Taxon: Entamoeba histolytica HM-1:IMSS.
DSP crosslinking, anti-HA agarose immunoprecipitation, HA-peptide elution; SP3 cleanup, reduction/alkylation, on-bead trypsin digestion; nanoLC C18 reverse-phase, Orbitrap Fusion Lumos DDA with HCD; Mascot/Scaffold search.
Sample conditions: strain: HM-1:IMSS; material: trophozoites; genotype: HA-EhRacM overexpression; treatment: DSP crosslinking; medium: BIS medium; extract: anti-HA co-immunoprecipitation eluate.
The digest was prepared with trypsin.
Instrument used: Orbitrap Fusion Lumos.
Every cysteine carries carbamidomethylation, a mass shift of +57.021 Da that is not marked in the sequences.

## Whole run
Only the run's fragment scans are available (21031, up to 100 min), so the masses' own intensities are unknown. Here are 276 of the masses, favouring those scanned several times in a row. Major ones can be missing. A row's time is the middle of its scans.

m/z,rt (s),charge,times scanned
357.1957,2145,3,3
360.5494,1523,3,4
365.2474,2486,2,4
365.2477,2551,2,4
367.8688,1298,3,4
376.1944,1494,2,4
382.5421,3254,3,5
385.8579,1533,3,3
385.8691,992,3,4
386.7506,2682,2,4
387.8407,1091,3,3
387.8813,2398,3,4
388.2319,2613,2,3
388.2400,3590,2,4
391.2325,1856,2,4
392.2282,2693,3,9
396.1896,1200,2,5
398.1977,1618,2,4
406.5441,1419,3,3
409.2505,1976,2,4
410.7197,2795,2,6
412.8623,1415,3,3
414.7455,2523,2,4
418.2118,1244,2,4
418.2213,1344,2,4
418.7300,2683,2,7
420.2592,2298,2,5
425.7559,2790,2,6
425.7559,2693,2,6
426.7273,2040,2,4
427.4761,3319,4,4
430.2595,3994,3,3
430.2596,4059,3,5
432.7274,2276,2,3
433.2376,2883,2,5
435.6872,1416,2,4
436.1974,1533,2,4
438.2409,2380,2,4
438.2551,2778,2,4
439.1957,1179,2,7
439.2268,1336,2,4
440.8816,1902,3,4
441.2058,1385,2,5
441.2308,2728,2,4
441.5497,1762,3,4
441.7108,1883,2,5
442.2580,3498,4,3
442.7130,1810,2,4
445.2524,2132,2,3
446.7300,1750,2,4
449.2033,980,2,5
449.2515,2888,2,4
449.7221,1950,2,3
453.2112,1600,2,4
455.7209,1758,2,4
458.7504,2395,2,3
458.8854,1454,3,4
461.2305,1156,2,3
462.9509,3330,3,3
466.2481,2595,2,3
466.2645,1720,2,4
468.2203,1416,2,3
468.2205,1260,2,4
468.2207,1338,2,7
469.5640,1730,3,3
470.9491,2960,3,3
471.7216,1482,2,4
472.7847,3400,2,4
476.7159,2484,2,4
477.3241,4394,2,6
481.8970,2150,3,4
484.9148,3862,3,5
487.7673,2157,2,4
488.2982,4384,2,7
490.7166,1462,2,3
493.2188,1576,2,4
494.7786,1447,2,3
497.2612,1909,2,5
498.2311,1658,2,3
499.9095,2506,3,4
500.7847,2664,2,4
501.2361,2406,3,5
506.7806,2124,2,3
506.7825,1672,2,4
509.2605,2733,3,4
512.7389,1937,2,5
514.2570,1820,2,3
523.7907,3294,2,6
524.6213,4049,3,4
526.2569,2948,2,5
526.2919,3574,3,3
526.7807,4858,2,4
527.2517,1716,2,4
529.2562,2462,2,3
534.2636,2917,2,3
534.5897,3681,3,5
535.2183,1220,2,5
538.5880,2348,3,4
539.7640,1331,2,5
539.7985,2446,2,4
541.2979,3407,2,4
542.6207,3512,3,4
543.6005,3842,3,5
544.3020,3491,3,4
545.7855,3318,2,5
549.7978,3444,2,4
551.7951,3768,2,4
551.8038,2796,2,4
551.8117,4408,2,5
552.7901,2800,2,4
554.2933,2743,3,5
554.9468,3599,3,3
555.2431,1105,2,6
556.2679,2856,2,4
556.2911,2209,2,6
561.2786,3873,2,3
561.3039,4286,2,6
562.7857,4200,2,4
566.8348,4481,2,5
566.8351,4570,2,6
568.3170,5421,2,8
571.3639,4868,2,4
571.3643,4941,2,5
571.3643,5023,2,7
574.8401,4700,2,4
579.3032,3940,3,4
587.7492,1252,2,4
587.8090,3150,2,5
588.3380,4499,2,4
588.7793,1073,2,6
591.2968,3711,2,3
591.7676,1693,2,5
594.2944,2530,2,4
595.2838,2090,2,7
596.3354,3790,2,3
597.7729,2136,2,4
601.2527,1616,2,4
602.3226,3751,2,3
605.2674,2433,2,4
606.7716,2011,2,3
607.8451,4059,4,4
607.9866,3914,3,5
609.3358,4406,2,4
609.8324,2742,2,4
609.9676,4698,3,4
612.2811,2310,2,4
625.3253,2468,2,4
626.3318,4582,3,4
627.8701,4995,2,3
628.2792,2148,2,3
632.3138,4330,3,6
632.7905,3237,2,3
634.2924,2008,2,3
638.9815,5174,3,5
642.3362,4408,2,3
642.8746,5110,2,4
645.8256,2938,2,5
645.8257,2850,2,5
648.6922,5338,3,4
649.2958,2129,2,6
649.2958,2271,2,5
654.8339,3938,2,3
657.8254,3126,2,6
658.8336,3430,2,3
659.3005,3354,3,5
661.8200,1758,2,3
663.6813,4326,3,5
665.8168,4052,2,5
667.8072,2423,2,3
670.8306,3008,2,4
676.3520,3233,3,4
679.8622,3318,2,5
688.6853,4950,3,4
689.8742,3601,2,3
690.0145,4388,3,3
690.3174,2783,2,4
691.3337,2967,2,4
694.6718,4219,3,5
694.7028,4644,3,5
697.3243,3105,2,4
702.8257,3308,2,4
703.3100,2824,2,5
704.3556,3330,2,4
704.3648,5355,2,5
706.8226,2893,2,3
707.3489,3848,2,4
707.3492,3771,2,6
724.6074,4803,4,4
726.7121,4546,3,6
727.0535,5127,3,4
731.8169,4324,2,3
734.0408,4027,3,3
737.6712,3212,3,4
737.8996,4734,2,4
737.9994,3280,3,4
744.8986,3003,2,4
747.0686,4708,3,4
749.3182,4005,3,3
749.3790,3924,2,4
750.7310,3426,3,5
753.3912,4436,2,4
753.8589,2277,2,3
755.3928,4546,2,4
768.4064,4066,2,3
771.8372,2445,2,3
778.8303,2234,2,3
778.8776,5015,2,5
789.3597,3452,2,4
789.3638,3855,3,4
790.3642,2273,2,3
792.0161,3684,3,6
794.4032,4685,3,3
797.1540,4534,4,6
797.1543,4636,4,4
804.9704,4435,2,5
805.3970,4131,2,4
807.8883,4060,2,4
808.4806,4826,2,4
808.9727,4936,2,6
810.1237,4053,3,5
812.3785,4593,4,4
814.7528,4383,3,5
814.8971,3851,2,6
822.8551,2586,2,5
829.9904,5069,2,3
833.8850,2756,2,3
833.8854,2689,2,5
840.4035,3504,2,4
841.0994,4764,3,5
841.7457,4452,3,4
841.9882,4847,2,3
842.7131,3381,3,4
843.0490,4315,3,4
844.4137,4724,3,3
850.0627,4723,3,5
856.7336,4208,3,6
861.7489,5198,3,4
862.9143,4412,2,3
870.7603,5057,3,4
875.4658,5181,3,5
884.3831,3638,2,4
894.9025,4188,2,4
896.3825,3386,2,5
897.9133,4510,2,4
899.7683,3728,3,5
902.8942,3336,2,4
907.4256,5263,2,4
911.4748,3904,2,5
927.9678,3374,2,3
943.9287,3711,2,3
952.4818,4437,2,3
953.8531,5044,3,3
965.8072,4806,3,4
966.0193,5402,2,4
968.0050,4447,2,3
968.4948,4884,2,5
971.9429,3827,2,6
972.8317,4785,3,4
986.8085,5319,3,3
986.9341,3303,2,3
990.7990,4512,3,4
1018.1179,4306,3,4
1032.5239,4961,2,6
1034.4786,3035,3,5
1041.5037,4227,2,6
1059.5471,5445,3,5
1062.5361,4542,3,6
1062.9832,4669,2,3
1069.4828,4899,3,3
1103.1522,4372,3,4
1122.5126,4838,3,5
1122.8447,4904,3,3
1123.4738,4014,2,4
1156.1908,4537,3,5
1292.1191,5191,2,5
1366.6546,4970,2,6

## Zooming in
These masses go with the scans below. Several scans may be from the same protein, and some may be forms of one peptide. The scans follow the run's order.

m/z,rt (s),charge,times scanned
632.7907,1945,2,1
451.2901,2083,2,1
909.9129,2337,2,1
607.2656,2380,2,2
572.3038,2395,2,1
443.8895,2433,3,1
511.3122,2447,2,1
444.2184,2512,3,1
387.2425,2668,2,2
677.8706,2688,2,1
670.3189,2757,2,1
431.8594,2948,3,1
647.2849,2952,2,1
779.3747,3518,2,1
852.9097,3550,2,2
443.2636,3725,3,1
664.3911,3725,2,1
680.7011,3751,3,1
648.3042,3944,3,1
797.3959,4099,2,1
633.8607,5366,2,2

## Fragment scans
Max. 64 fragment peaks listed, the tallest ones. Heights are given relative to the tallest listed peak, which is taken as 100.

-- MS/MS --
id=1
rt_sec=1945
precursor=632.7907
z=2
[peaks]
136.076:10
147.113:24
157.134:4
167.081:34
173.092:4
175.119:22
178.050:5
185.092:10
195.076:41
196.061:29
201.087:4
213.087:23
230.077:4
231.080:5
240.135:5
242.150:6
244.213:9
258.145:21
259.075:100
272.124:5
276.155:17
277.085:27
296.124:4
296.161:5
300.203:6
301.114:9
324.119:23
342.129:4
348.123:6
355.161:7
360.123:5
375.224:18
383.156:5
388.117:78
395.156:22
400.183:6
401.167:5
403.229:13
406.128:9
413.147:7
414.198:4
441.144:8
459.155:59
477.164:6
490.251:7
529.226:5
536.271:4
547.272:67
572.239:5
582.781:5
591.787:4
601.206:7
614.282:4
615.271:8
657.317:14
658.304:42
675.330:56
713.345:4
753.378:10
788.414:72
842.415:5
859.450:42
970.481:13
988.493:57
Match: EM[Oxidation]EALQGDVEK [0.99]
Protein: Cortexillin, putative (EHI_104560, B1N341)
Assignments: 147.113 y1+ | 173.092 int EA-CO | 201.087 int EA | 213.087 b2-CH4SO+ | 242.150 int LQ | 258.145 y2-H2O+ | 259.075 b2-H2O+ | 272.124 int GDV | 276.155 y2+ | 277.085 b2+ | 301.114 int QGD | 342.129 b3-CH4SO+ | 348.123 int M[Oxidation]EA | 375.224 y3+ | 388.117 b3-H2O+ | 400.183 int QGDV | 401.167 int GDVE | 406.128 b3+ | 414.198 int LQGD | 459.155 b4-H2O+ | 477.164 b4+ | 490.251 y4+ | 547.272 y5+ | 572.239 b5-H2O+ | 657.317 y6-H2O+ | 658.304 y6-NH3+ | 675.330 y6+ | 788.414 y7+ | 859.450 y8+ | 970.481 y9-H2O+ | 988.493 y9+

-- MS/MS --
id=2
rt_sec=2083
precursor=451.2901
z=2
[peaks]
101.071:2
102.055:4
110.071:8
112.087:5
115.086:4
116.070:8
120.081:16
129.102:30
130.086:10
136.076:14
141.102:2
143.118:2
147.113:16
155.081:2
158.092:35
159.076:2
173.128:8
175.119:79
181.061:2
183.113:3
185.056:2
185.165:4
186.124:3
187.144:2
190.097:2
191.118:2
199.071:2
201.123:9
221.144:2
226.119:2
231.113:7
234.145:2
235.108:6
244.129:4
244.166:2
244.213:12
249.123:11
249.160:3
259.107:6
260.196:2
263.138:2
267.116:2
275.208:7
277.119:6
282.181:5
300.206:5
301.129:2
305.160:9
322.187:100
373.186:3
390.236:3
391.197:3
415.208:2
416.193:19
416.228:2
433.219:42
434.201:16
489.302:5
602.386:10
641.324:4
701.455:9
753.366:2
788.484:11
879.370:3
Match: LSVLVDKK [0.99]
Protein: Cortexillin, putative (EHI_104560, B1N341)
Assignments: 129.102 y1-H2O+ | 130.086 y1-NH3+ | 147.113 y1+ | 173.128 a2+ | 183.113 b2-H2O+ | 201.123 b2+ | 275.208 y2+ | 282.181 b3-H2O+ | 390.236 y3+ | 489.302 y4+ | 602.386 y5+ | 701.455 y6+ | 788.484 y7+

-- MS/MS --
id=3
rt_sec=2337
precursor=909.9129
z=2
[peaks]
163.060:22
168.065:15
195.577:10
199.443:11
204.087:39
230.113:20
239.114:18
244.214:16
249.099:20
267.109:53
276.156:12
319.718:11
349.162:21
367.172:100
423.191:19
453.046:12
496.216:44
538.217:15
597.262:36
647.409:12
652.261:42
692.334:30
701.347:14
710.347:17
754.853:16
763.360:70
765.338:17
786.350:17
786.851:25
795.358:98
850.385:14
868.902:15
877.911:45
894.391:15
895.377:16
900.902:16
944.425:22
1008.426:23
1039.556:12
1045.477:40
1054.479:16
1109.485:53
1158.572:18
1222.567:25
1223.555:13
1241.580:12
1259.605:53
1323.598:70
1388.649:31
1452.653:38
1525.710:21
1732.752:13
Match: TQHETLTNELNDM[Oxidation]EK [0.99]
Protein: Cortexillin, putative (EHI_104560, B1N341)
Assignments: 230.113 b2+ | 239.114 int HE-CO | 249.099 int HE-H2O | 267.109 int HE | 276.156 y2+ | 349.162 b3-H2O+ | 367.172 b3+ | 423.191 y3+ | 496.216 b4+ | 538.217 y4+ | 597.262 b5+ | 652.261 y5+ | 692.334 b6-H2O+ | 701.347 y6-CH4SO+ | 710.347 b6+ | 763.360 y13-CH4SO++ | 765.338 y6+ | 786.350 y13-H2O++ | 786.851 y13-NH3++ | 795.358 y13++ | 850.385 y14-H2O++ | 877.911 precursor-CH4SO++ | 894.391 y7+ | 900.902 precursor-H2O++ | 1008.426 y8+ | 1045.477 y9-CH4SO+ | 1054.479 b9+ | 1109.485 y9+ | 1222.567 y10+ | 1259.605 y11-CH4SO+ | 1323.598 y11+ | 1388.649 y12-CH4SO+ | 1452.653 y12+ | 1525.710 y13-CH4SO+

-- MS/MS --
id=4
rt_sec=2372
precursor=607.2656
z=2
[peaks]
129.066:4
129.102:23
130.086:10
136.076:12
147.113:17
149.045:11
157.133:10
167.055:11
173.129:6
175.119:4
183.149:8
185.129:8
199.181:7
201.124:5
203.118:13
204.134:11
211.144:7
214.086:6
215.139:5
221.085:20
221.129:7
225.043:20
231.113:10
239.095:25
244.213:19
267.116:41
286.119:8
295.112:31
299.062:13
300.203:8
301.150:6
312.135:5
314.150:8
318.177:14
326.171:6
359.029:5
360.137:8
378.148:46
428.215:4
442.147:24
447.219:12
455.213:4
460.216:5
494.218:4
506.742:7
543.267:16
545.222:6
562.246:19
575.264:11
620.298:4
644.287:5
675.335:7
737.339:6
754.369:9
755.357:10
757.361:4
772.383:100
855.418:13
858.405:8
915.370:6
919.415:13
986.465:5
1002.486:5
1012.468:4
Match: M[Oxidation]FM[Oxidation]PIDENGK [0.99]
Protein: 19S cap proteasome S2 subunit (EHI_198010, C4MB71)
Assignments: 129.102 y1-H2O+ | 130.086 y1-NH3+ | 147.113 y1+ | 183.149 int PI-CO | 204.134 y2+ | 211.144 int PI | 231.113 b2-CH4SO+ | 267.116 a2+ | 295.112 b2+ | 301.150 y3-NH3+ | 318.177 y3+ | 326.171 int PID | 378.148 b3-CH4SO+ | 428.215 y8-CH4SO++ | 442.147 b3+ | 447.219 y4+ | 455.213 int PIDE | 460.216 y8++ | 545.222 y5-NH3+ | 562.246 y5+ | 575.264 precursor-CH4SO++ | 675.335 y6+ | 754.369 y7-H2O+ | 755.357 y7-NH3+ | 772.383 y7+ | 855.418 y8-CH4SO+ | 919.415 y8+ | 1002.486 y9-CH4SO+

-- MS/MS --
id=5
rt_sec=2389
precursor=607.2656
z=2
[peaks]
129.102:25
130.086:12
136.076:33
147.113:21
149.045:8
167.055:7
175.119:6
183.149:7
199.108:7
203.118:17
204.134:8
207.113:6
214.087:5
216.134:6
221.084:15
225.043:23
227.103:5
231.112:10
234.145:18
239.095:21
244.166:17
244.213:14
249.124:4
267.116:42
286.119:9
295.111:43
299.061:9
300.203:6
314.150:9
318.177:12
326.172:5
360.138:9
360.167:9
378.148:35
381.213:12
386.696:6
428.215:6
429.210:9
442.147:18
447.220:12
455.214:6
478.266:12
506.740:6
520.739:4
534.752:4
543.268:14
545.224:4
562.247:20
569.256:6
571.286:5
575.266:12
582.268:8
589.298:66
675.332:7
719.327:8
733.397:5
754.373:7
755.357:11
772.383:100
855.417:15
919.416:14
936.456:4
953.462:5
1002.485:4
The same precursor as scan 4 and at about the same time. Recurring here: that scan's y1+, y2+, y3+, y4+, y5+, y6+, y7+ and y8+.
Match: M[Oxidation]FM[Oxidation]PIDENGK [0.99]
Protein: 19S cap proteasome S2 subunit (EHI_198010, C4MB71)
Assignments: 129.102 y1-H2O+ | 130.086 y1-NH3+ | 147.113 y1+ | 204.134 y2+ | 231.112 b2-CH4SO+ | 267.116 a2+ | 295.111 b2+ | 318.177 y3+ | 326.172 int PID | 378.148 b3-CH4SO+ | 386.696 y7++ | 429.210 y4-H2O+ | 442.147 b3+ | 447.220 y4+ | 455.214 int PIDE | 545.224 y5-NH3+ | 562.247 y5+ | 569.256 int PIDEN | 575.266 precursor-CH4SO++ | 675.332 y6+ | 754.373 y7-H2O+ | 755.357 y7-NH3+ | 772.383 y7+ | 855.417 y8-CH4SO+ | 919.416 y8+ | 1002.485 y9-CH4SO+

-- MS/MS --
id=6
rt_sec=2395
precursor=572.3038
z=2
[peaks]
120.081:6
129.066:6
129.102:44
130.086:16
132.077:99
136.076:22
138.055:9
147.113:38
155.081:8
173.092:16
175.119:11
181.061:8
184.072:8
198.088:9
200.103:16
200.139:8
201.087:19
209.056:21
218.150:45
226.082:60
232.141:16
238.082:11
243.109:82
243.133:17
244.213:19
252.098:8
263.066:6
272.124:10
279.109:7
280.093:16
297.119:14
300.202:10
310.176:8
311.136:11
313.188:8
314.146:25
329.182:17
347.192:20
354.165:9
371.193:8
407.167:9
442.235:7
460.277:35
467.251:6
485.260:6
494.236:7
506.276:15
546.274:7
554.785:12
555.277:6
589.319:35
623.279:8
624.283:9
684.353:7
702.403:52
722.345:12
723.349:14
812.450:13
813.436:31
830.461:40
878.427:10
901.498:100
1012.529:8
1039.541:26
Match: NQAQLELEAK [0.99]
Protein: Cortexillin, putative (EHI_104560, B1N341)
Assignments: 129.102 y1-H2O+ | 130.086 y1-NH3+ | 147.113 y1+ | 173.092 int EA-CO | 200.103 int QA | 200.139 y2-H2O+ | 201.087 int EA | 218.150 y2+ | 226.082 b2-NH3+ | 243.109 b2+ | 243.133 int LE | 297.119 b3-NH3+ | 313.188 int AQL | 314.146 b3+ | 329.182 y3-H2O+ | 347.192 y3+ | 371.193 int QLE | 460.277 y4+ | 485.260 int LELE | 506.276 y9-H2O++ | 589.319 y5+ | 702.403 y6+ | 812.450 y7-H2O+ | 813.436 y7-NH3+ | 830.461 y7+ | 901.498 y8+ | 1012.529 y9-NH3+

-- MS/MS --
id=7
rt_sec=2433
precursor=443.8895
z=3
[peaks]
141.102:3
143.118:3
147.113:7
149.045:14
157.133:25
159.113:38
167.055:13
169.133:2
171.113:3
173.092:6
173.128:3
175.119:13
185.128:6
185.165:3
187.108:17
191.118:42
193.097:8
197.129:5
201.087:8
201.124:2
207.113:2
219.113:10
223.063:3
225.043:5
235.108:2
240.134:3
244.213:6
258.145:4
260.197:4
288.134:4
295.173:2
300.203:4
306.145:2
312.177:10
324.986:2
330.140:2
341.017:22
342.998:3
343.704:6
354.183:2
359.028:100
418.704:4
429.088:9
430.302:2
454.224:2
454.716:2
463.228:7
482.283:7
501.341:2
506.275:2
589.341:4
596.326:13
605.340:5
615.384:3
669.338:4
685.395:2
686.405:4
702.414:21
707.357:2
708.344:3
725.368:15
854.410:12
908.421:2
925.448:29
Match: AFSVAEENGIHR [0.99]
Protein: Cortexillin, putative (EHI_104560, B1N341)
Assignments: 175.119 y1+ | 191.118 a2+ | 219.113 b2+ | 240.134 int SVA-H2O | 258.145 int SVA | 288.134 b3-H2O+ | 306.145 b3+ | 312.177 y2+ | 354.183 y6-H2O++ | 418.704 y7-H2O++ | 454.224 y8-H2O++ | 454.716 y8-NH3++ | 463.228 y8++ | 482.283 y4+ | 596.326 y5+ | 707.357 y6-H2O+ | 708.344 y6-NH3+ | 725.368 y6+ | 854.410 y7+ | 908.421 y8-NH3+ | 925.448 y8+

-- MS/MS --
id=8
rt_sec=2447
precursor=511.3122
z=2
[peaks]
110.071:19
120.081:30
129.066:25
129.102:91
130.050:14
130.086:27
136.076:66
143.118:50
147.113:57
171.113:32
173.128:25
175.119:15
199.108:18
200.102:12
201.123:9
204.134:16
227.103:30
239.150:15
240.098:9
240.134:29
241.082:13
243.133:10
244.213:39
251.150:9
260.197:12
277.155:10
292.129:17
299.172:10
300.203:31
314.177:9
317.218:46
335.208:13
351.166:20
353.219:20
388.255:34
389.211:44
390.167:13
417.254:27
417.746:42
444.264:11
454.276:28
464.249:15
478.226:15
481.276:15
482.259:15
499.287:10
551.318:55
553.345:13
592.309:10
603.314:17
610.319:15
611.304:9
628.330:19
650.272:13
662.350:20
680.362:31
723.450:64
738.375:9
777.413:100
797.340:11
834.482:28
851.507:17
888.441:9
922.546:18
Match: VAQGLVHLGK [0.99]
Protein: 19S cap proteasome S2 subunit (EHI_198010, C4MB71)
Assignments: 110.071 immonium H | 129.102 y1-H2O+ | 130.086 y1-NH3+ | 143.118 a2+ | 147.113 y1+ | 171.113 b2+ | 204.134 y2+ | 299.172 b3+ | 317.218 y3+ | 417.746 y8-NH3++ | 454.276 y4+ | 551.318 b6-NH3+ | 553.345 y5+ | 723.450 y7+ | 834.482 y8-NH3+ | 851.507 y8+ | 922.546 y9+
Probably mixed in: QKLEEQPEYAGLK [z=3] - 260.197 y2+ | 388.255 y4+ | 499.287 b4+ | 628.330 b5+ | 680.362 y6+ | 777.413 y7+

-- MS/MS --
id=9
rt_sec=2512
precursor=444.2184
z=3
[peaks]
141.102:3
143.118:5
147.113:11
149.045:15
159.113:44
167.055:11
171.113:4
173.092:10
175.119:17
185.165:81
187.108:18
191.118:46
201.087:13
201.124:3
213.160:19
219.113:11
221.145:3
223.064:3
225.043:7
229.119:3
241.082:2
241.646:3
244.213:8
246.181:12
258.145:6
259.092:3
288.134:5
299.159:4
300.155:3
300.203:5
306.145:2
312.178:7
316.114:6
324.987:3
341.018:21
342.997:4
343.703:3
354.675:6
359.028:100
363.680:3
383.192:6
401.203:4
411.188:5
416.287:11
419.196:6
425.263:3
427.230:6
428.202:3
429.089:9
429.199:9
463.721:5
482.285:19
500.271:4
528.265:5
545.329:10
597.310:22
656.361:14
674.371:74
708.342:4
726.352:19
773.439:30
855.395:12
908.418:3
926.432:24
Relative to scan 7, this peptide measures about 0.99 Da heavier. Shared peaks include scan 7's b2+, b3+, y1+, y2+ and y4+. Moved by the same mass, divided by the ion's charge: scan 7's y5+ to 597.310, y6+ to 726.352, y7+ to 855.395, y8+ to 926.432, y8++ to 463.721.
Match: AFSVAEEN[Deamidated]GIHR [0.99]
Protein: Cortexillin, putative (EHI_104560, B1N341)
Assignments: 175.119 y1+ | 191.118 a2+ | 219.113 b2+ | 241.646 y4++ | 258.145 int SVA | 288.134 b3-H2O+ | 299.159 y5++ | 300.155 int VAE | 306.145 b3+ | 312.178 y2+ | 354.675 y6-H2O++ | 363.680 y6++ | 419.196 y7-H2O++ | 425.263 y3+ | 428.202 y7++ | 429.199 int VAEE | 463.721 y8++ | 482.285 y4+ | 597.310 y5+ | 708.342 y6-H2O+ | 726.352 y6+ | 855.395 y7+ | 908.418 y8-H2O+ | 926.432 y8+

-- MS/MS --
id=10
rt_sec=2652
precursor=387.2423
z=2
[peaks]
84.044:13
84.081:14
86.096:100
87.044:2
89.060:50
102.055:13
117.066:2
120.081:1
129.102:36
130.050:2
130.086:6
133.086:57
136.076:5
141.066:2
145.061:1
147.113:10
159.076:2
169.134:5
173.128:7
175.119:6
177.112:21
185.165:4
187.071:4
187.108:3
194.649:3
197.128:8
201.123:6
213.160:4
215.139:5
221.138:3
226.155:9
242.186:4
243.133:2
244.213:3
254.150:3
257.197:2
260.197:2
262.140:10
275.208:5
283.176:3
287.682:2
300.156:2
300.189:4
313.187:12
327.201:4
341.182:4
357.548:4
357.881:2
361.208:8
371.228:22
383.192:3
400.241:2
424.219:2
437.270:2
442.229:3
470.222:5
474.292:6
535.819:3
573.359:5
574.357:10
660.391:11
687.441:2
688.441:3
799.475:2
Against scan 2, this peptide measures about 128.10 Da lighter. The peaks in common include scan 2's b2+ and y1+. Moved by the same mass: scan 2's y3+ to 262.140 (y2+ here), y4+ to 361.208 (y3+ here), y5+ to 474.292 (y4+ here), y6+ to 573.359 (y5+ here), y7+ to 660.391 (y6+ here).
Match: LSVLVDK [0.99]
Protein: Cortexillin, putative (EHI_104560, B1N341)
Assignments: 84.081 immonium K-NH3 | 86.096 immonium L/I | 129.102 y1-H2O+ | 130.086 y1-NH3+ | 147.113 y1+ | 173.128 a2+ | 201.123 b2+ | 262.140 y2+ | 300.189 b3+ | 361.208 y3+ | 474.292 y4+ | 573.359 y5+ | 660.391 y6+

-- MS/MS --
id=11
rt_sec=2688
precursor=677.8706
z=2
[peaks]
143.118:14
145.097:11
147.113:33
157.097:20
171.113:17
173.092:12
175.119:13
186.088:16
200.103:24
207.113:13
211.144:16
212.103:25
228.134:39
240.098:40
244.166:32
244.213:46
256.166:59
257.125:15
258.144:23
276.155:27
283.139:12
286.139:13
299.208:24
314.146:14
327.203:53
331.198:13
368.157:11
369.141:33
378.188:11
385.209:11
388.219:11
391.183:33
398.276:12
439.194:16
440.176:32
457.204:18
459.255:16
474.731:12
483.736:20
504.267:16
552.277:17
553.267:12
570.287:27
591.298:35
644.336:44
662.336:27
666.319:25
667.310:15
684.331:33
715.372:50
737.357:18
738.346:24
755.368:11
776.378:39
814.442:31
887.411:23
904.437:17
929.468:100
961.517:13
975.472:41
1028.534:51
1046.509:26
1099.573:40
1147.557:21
Match: VGVAVDVAGQAGSPK [0.99]
Protein: 19S cap proteasome S2 subunit (EHI_198010, C4MB71)
Assignments: 147.113 y1+ | 157.097 b2+ | 228.134 int GVA | 244.166 y2+ | 256.166 b3+ | 286.139 int AVD | 299.208 a4+ | 314.146 int GQAG | 327.203 b4+ | 331.198 y3+ | 385.209 int VAVD | 388.219 y4+ | 459.255 y5+ | 570.287 y6-NH3+ | 644.336 y7+ | 715.372 y8+ | 814.442 y9+ | 929.468 y10+ | 1028.534 y11+ | 1099.573 y12+
Probably mixed in: QQEALNAQTAAQNASIDEK [z=3] - 257.125 b2+ | 276.155 y2+ | 391.183 y3+ | 457.204 b4+ | 504.267 y4+ | 591.298 y5+ | 662.336 y6+ | 684.331 b6+ | 755.368 b7+ | 776.378 y7+ | 904.437 y8+ | 975.472 y9+ | 1046.509 y10+ | 1147.557 y11+

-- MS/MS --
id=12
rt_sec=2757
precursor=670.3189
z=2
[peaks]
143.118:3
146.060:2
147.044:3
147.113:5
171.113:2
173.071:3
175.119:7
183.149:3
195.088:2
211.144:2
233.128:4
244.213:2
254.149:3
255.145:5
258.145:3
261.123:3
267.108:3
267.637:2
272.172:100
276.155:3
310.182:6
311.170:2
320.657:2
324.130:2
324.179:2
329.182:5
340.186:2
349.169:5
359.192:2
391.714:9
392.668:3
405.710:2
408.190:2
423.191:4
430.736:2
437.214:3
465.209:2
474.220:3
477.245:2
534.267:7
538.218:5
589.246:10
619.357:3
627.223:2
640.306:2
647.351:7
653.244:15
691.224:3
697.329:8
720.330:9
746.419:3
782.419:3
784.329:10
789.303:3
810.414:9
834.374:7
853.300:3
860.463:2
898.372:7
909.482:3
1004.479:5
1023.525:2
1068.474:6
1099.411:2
Match: GTIGINPM[Oxidation]YSDR [0.90]
Protein: 19S cap proteasome S2 subunit (EHI_198010, C4MB71)
Assignments: 175.119 y1+ | 254.149 b3-H2O+ | 311.170 b4-H2O+ | 329.182 b4+ | 392.668 y6++ | 720.330 y6-CH4SO+ | 784.329 y6+ | 834.374 y7-CH4SO+ | 898.372 y7+ | 1004.479 y9-CH4SO+ | 1068.474 y9+

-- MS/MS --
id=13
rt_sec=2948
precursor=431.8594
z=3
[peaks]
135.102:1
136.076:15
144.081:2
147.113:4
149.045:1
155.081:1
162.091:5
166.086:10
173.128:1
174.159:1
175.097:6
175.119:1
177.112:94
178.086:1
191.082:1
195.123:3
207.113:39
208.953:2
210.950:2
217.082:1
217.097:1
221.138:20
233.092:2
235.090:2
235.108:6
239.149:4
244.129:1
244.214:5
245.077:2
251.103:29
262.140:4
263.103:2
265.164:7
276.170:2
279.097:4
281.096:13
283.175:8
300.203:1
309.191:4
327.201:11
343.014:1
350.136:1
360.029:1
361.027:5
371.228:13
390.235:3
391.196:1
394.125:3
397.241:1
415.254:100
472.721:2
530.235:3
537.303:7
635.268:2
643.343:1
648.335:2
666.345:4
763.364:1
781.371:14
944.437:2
Match: SFDYDEFKDK [0.99]
Protein: Cortexillin, putative (EHI_104560, B1N341)
Assignments: 136.076 immonium Y | 147.113 y1+ | 207.113 a2+ | 217.097 b2-H2O+ | 235.108 b2+ | 244.129 y2-H2O+ | 262.140 y2+ | 350.136 b3+ | 390.235 y3+ | 391.196 int FKD | 394.125 int DYD | 472.721 y7++ | 530.235 y8++ | 537.303 y4+ | 648.335 y5-H2O+ | 666.345 y5+ | 763.364 y6-H2O+ | 781.371 y6+ | 944.437 y7+

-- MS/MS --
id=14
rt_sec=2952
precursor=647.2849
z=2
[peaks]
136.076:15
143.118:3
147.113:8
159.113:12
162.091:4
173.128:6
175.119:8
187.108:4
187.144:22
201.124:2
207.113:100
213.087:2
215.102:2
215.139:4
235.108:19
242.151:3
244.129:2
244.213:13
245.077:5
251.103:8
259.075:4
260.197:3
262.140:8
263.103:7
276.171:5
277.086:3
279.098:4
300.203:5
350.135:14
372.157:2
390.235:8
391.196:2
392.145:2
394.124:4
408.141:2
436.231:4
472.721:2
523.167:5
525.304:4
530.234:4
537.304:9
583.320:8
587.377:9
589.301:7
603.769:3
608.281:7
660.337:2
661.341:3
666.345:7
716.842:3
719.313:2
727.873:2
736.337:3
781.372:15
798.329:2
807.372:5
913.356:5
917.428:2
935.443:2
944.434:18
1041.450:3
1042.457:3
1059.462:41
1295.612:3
Same neutral mass as scan 13, at another charge and at about the same time. The peaks in common include that scan's y2+, y3+, y4+, y5+, y6+, y7+, y7++ and y8++.
Match: SFDYDEFKDK [0.99]
Protein: Cortexillin, putative (EHI_104560, B1N341)
Assignments: 136.076 immonium Y | 147.113 y1+ | 207.113 a2+ | 235.108 b2+ | 244.129 y2-H2O+ | 245.077 int DE | 251.103 int DY-CO | 262.140 y2+ | 263.103 int FD | 276.171 int FK | 279.098 int DY | 350.135 b3+ | 390.235 y3+ | 391.196 int FKD | 392.145 int DEF | 394.124 int DYD | 408.141 int YDE | 472.721 y7++ | 523.167 int DYDE | 530.234 y8++ | 537.304 y4+ | 603.769 y9++ | 666.345 y5+ | 781.372 y6+ | 944.434 y7+ | 1041.450 y8-H2O+ | 1042.457 y8-H2O+ M+1 | 1059.462 y8+

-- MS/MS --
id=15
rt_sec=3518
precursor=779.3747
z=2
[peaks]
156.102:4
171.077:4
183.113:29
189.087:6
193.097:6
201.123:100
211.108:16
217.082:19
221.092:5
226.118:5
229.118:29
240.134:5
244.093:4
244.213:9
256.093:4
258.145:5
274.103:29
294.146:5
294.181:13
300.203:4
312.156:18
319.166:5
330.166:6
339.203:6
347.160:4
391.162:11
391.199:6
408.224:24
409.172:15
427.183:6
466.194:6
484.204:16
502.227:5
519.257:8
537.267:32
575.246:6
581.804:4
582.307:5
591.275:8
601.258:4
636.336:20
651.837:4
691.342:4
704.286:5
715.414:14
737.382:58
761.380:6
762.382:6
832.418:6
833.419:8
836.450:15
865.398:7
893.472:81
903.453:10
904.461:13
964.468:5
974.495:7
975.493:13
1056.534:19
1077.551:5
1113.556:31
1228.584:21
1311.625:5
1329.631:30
Match: EVTDGYGVTVENFK [0.99]
Protein: Cortexillin, putative (EHI_104560, B1N341)
Assignments: 189.087 int TD-CO | 193.097 int GY-CO | 201.123 a2+ | 211.108 b2-H2O+ | 217.082 int TD | 221.092 int GY | 229.118 b2+ | 240.134 int GVT-H2O | 244.093 int EN | 256.093 int TDG-H2O | 258.145 int GVT | 274.103 int TDG | 294.181 y2+ | 312.156 b3-H2O+ | 330.166 b3+ | 391.162 int ENF | 391.199 y3-NH3+ | 408.224 y3+ | 427.183 b4-H2O+ | 484.204 b5-H2O+ | 519.257 y4-H2O+ | 537.267 y4+ | 636.336 y5+ | 704.286 b7-H2O+ | 737.382 y6+ | 836.450 y7+ | 893.472 y8+ | 1056.534 y9+ | 1113.556 y10+ | 1228.584 y11+ | 1311.625 y12-H2O+ | 1329.631 y12+

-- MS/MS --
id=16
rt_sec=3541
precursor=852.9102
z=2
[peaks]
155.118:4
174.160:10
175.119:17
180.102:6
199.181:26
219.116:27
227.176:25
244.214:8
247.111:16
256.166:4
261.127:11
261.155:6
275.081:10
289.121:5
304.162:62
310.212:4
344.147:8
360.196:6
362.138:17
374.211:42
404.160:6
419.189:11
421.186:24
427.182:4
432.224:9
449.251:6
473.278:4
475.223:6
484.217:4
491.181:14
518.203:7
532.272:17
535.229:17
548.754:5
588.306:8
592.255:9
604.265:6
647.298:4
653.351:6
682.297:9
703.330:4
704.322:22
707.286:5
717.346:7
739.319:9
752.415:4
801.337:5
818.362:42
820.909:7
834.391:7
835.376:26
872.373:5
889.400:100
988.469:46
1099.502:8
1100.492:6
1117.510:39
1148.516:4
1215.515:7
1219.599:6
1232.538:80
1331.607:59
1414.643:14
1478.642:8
Match: LLM[Oxidation]VDEVANGDIDER [0.99]
Protein: Cortexillin, putative (EHI_104560, B1N341)
Assignments: 175.119 y1+ | 199.181 a2+ | 219.116 int M[Oxidation]V-CO | 227.176 b2+ | 247.111 int M[Oxidation]V | 261.127 int LM[Oxidation] | 304.162 y2+ | 310.212 b3-CH4SO+ | 344.147 int VDE | 360.196 int LM[Oxidation]V | 362.138 int M[Oxidation]VD | 374.211 b3+ | 419.189 y3+ | 473.278 b4+ | 475.223 int LM[Oxidation]VD | 491.181 int M[Oxidation]VDE | 532.272 y4+ | 588.306 b5+ | 647.298 y5+ | 653.351 b6-CH4SO+ | 704.322 y6+ | 717.346 b6+ | 752.415 b7-CH4SO+ | 801.337 y7-NH3+ | 818.362 y7+ | 820.909 precursor-CH4SO++ | 872.373 y8-NH3+ | 889.400 y8+ | 988.469 y9+ | 1099.502 y10-H2O+ | 1100.492 y10-NH3+ | 1117.510 y10+ | 1215.515 y11-NH3+ | 1232.538 y11+ | 1331.607 y12+ | 1414.643 y13-CH4SO+ | 1478.642 y13+

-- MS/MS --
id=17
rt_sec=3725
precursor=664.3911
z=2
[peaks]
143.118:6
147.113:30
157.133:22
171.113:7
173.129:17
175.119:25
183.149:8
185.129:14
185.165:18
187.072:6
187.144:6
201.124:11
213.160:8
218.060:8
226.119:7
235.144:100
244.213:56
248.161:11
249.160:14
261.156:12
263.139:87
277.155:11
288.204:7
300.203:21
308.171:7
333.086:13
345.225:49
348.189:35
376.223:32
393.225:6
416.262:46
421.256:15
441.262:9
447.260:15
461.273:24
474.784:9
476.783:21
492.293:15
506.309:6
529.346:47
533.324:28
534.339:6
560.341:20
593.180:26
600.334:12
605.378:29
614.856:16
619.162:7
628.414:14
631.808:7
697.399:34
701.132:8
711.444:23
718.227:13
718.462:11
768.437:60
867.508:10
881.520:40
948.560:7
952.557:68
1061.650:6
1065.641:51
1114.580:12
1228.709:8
Match: VYLALAHVISNK [0.99]
Protein: Cortexillin, putative (EHI_104560, B1N341)
Assignments: 147.113 y1+ | 157.133 int LA-CO | 173.129 int IS-CO | 185.129 int LA | 185.165 int VI-CO | 201.124 int IS | 213.160 int VI | 235.144 a2+ | 249.160 int YL-CO | 261.156 y2+ | 263.139 b2+ | 277.155 int YL | 308.171 int AHV | 348.189 y3+ | 376.223 b3+ | 393.225 int ALAH | 421.256 int LAHV | 441.262 y8++ | 447.260 b4+ | 461.273 y4+ | 476.783 y9++ | 533.324 y10++ | 560.341 b5+ | 614.856 y11++ | 697.399 y6+ | 768.437 b7+ | 867.508 b8+ | 881.520 y8+ | 952.557 y9+ | 1065.641 y10+ | 1228.709 y11+

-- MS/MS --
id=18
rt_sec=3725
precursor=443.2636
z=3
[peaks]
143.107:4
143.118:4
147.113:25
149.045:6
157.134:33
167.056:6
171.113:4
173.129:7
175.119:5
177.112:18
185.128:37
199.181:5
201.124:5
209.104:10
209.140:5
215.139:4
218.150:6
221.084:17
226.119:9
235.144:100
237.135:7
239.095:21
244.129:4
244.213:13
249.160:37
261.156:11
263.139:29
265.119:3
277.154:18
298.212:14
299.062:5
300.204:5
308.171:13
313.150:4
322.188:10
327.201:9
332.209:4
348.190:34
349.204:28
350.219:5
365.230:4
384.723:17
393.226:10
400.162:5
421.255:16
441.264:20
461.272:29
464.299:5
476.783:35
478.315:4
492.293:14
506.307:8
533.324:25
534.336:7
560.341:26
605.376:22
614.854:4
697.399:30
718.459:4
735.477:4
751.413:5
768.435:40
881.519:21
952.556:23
The same neutral mass as scan 17, at another charge and at about the same time. Recurring here: that scan's y4+, y6+, y8+, y8++, y9+, y9++, y10++ and y11++.
Match: VYLALAHVISNK [0.99]
Protein: Cortexillin, putative (EHI_104560, B1N341)
Assignments: 147.113 y1+ | 157.134 int LA-CO | 173.129 int IS-CO | 185.128 int LA | 201.124 int IS | 209.104 int AH | 209.140 int HV-CO | 235.144 a2+ | 237.135 int HV | 244.129 y2-NH3+ | 249.160 int YL-CO | 261.156 y2+ | 263.139 b2+ | 277.154 int YL | 298.212 int LAL | 308.171 int AHV | 322.188 int LAH | 348.190 y3+ | 349.204 y6++ | 350.219 int HVI | 384.723 b7++ | 393.226 int ALAH | 421.255 int LAHV | 441.264 y8++ | 461.272 y4+ | 476.783 y9++ | 533.324 y10++ | 560.341 b5+ | 614.854 y11++ | 697.399 y6+ | 751.413 y7-NH3+ | 768.435 b7+ | 881.519 y8+ | 952.556 y9+

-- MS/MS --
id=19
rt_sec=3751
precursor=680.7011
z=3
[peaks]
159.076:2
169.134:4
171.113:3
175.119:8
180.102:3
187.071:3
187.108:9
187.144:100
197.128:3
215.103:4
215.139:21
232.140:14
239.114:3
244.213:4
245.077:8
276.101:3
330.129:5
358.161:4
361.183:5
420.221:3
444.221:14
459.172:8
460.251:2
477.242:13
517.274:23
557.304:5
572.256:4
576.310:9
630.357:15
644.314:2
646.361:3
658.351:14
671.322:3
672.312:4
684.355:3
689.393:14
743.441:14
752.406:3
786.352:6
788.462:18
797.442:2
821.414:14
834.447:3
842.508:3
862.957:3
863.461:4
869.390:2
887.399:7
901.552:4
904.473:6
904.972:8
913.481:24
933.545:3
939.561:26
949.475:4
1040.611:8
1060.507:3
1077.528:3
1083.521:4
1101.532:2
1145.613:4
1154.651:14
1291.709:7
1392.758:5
Match: TITGFQTHNTPVLIGVGER [0.99]
Protein: 19S cap proteasome S2 subunit (EHI_198010, C4MB71)
Assignments: 159.076 int TG | 171.113 int IG | 175.119 y1+ | 187.071 int GE | 187.144 a2+ | 197.128 b2-H2O+ | 215.139 b2+ | 239.114 int TH | 361.183 y3+ | 460.251 y4+ | 517.274 y5+ | 630.357 y6+ | 646.361 y12++ | 743.441 y7+ | 752.406 y14-NH3++ | 834.447 y15++ | 842.508 y8+ | 862.957 y16++ | 863.461 y16++ M+1 | 904.473 y17-H2O++ | 904.972 y17-NH3++ | 913.481 y17++ | 939.561 y9+ | 1040.611 y10+ | 1083.521 b10-H2O+ | 1101.532 b10+ | 1154.651 y11+ | 1291.709 y12+ | 1392.758 y13+
Probably mixed in: DVDEIVLVGGSTR [z=2] - 215.103 b2+ | 330.129 b3+ | 420.221 y4+ | 459.172 b4+ | 477.242 y5+ | 572.256 b5+ | 576.310 y6+ | 671.322 b6+ | 689.393 y7+ | 788.462 y8+ | 901.552 y9+ | 1145.613 y11+

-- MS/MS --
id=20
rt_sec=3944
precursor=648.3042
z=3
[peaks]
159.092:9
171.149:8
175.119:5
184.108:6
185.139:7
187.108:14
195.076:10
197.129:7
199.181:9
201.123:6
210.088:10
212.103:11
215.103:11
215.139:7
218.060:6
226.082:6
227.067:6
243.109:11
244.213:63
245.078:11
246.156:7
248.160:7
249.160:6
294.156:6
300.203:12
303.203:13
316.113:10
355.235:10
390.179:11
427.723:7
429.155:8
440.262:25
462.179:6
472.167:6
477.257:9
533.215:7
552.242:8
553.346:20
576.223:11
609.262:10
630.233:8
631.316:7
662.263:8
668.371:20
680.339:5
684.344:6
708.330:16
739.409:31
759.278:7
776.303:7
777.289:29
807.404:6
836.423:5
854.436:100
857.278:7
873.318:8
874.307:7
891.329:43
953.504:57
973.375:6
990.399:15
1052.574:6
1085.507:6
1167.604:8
Match: NPGCFAEDVVDADIHGVK [0.98]
Protein: Cortexillin, putative (EHI_104560, B1N341)
Assignments: 184.108 a2+ | 187.108 int DV-CO | 195.076 b2-NH3+ | 212.103 b2+ | 215.103 int DV | 218.060 int GC | 227.067 int ED-H2O | 245.078 int ED | 294.156 int HGV | 303.203 y3+ | 316.113 int AED | 427.723 y8++ | 429.155 b4+ | 440.262 y4+ | 462.179 int PGCF | 477.257 y9++ | 533.215 int PGCFA | 553.346 y5+ | 576.223 b5+ | 630.233 b6-NH3+ | 662.263 int PGCFAE | 668.371 y6+ | 684.344 y13++ | 739.409 y7+ | 759.278 b7-NH3+ | 776.303 b7+ | 836.423 y8-H2O+ | 854.436 y8+ | 873.318 b8-H2O+ | 874.307 b8-NH3+ | 891.329 b8+ | 953.504 y9+ | 973.375 b9-NH3+ | 990.399 b9+ | 1052.574 y10+ | 1167.604 y11+

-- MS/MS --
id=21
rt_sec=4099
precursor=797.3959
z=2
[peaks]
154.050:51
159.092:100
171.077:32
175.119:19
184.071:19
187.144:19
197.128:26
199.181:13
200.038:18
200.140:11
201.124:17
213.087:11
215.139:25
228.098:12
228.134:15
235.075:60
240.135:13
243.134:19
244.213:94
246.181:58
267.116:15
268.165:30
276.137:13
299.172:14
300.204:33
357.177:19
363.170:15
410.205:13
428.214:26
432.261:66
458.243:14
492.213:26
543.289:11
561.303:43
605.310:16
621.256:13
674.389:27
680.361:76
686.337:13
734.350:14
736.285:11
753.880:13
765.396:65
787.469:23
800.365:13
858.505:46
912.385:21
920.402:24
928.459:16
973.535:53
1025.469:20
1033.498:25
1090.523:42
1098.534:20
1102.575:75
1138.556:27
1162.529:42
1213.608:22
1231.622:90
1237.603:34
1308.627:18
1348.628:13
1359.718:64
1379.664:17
Match: SM[Oxidation]KEEDALLEWVK [0.99]
Protein: Cortexillin, putative (EHI_104560, B1N341)
Assignments: 159.092 immonium W | 171.077 b2-CH4SO+ | 215.139 int LE-CO | 235.075 b2+ | 243.134 int LE | 246.181 y2+ | 276.137 int M[Oxidation]K | 299.172 b3-CH4SO+ | 363.170 b3+ | 428.214 b4-CH4SO+ | 432.261 y3+ | 492.213 b4+ | 543.289 y4-H2O+ | 561.303 y4+ | 621.256 b5+ | 674.389 y5+ | 680.361 y11++ | 736.285 b6+ | 753.880 y12++ | 765.396 precursor-CH4SO++ | 787.469 y6+ | 858.505 y7+ | 920.402 b8+ | 973.535 y8+ | 1098.534 b10-CH4SO+ | 1102.575 y9+ | 1162.529 b10+ | 1213.608 y10-H2O+ | 1231.622 y10+ | 1359.718 y11+

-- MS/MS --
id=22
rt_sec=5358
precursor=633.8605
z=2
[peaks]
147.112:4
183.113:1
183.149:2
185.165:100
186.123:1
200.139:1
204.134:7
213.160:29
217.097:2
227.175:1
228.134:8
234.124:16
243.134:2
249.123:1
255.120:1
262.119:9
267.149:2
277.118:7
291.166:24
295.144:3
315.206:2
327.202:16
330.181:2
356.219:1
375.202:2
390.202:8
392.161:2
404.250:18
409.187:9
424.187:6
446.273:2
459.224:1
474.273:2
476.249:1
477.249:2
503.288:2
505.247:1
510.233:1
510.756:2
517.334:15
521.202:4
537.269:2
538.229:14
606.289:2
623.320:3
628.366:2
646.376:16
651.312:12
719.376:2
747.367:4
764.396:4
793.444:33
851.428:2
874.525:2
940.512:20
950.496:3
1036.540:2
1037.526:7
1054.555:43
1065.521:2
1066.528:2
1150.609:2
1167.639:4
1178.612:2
Match: VINFFELLSGK [0.99]
Protein: Cortexillin, putative (EHI_104560, B1N341)
Assignments: 147.112 y1+ | 185.165 a2+ | 186.123 y2-H2O+ | 200.139 int IN-CO | 204.134 y2+ | 213.160 b2+ | 227.175 int LL | 228.134 int IN | 234.124 int NF-CO | 243.134 int EL | 249.123 int FE-CO | 262.119 int NF | 267.149 int FF-CO | 277.118 int FE | 291.166 y3+ | 295.144 int FF | 327.202 b3+ | 356.219 int ELL | 375.202 int INF | 390.202 int FEL | 404.250 y4+ | 409.187 int NFF | 424.187 int FFE | 446.273 a4+ | 474.273 b4+ | 503.288 int FELL | 517.334 y5+ | 537.269 int FFEL | 538.229 int NFFE | 628.366 y6-H2O+ | 646.376 y6+ | 793.444 y7+ | 940.512 y8+ | 1036.540 y9-H2O+ | 1037.526 y9-NH3+ | 1054.555 y9+ | 1150.609 y10-NH3+ | 1167.639 y10+

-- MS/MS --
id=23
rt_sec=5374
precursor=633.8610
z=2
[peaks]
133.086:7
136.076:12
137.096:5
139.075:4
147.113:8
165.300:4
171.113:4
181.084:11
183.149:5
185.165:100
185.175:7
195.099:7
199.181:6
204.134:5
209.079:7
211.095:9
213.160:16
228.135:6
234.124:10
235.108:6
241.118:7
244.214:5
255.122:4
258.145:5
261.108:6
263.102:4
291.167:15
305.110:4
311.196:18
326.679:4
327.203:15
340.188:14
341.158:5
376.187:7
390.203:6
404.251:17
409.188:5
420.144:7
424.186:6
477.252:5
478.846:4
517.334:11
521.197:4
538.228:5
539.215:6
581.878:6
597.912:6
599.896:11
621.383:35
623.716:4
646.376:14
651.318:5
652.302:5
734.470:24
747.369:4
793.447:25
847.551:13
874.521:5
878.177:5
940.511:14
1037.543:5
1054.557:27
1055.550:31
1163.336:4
The same precursor as scan 22 and at about the same time. Shared peaks include that scan's y2+, y3+, y4+, y5+, y6+, y7+, y8+ and y9+.
Match: VINFFELLSGK [0.99]
Protein: Cortexillin, putative (EHI_104560, B1N341)
Assignments: 147.113 y1+ | 185.165 a2+ | 204.134 y2+ | 213.160 b2+ | 228.135 int IN | 258.145 int LSG | 291.167 y3+ | 327.203 b3+ | 390.203 int FEL | 404.251 y4+ | 409.188 int NFF | 424.186 int FFE | 517.334 y5+ | 538.228 int NFFE | 646.376 y6+ | 793.447 y7+ | 940.511 y8+ | 1054.557 y9+

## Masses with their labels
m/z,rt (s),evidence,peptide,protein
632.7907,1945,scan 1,EM[Oxidation]EALQGDVEK,"Cortexillin, putative (B1N341)"
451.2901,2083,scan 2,LSVLVDKK,"Cortexillin, putative (B1N341)"
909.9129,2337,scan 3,TQHETLTNELNDM[Oxidation]EK,"Cortexillin, putative (B1N341)"
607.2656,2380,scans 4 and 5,M[Oxidation]FM[Oxidation]PIDENGK,19S cap proteasome S2 subunit (C4MB71)
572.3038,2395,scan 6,NQAQLELEAK,"Cortexillin, putative (B1N341)"
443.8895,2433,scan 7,AFSVAEENGIHR,"Cortexillin, putative (B1N341)"
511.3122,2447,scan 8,VAQGLVHLGK,19S cap proteasome S2 subunit (C4MB71)
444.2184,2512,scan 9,AFSVAEEN[Deamidated]GIHR,"Cortexillin, putative (B1N341)"
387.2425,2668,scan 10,LSVLVDK,"Cortexillin, putative (B1N341)"
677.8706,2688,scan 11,VGVAVDVAGQAGSPK,19S cap proteasome S2 subunit (C4MB71)
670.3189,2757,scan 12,GTIGINPM[Oxidation]YSDR,19S cap proteasome S2 subunit (C4MB71)
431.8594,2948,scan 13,SFDYDEFKDK,"Cortexillin, putative (B1N341)"
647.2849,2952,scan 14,SFDYDEFKDK,"Cortexillin, putative (B1N341)"
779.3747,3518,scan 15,EVTDGYGVTVENFK,"Cortexillin, putative (B1N341)"
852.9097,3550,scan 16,LLM[Oxidation]VDEVANGDIDER,"Cortexillin, putative (B1N341)"
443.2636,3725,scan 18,VYLALAHVISNK,"Cortexillin, putative (B1N341)"
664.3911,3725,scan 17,VYLALAHVISNK,"Cortexillin, putative (B1N341)"
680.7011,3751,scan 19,TITGFQTHNTPVLIGVGER,19S cap proteasome S2 subunit (C4MB71)
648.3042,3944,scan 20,NPGCFAEDVVDADIHGVK,"Cortexillin, putative (B1N341)"
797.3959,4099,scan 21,SM[Oxidation]KEEDALLEWVK,"Cortexillin, putative (B1N341)"
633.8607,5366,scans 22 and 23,VINFFELLSGK,"Cortexillin, putative (B1N341)"

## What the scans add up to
- Scans 1, 2, 3, 6, 7, 9, 10, 13, 14, 15, 16, 17, 18, 20, 21, 22 and 23: 13 peptides of Cortexillin, putative (EHI_104560, B1N341). These scans cover residues 49-59, 94-111, 126-133, 137-163, 171-192, 201-227, 245-265 and 279-293 of its 560 residues.
- Scans 4, 5, 8, 11, 12 and 19: 5 peptides of 19S cap proteasome S2 subunit (EHI_198010, C4MB71). These scans cover residues 704-725, 769-778 and 786-819 of its 843 residues.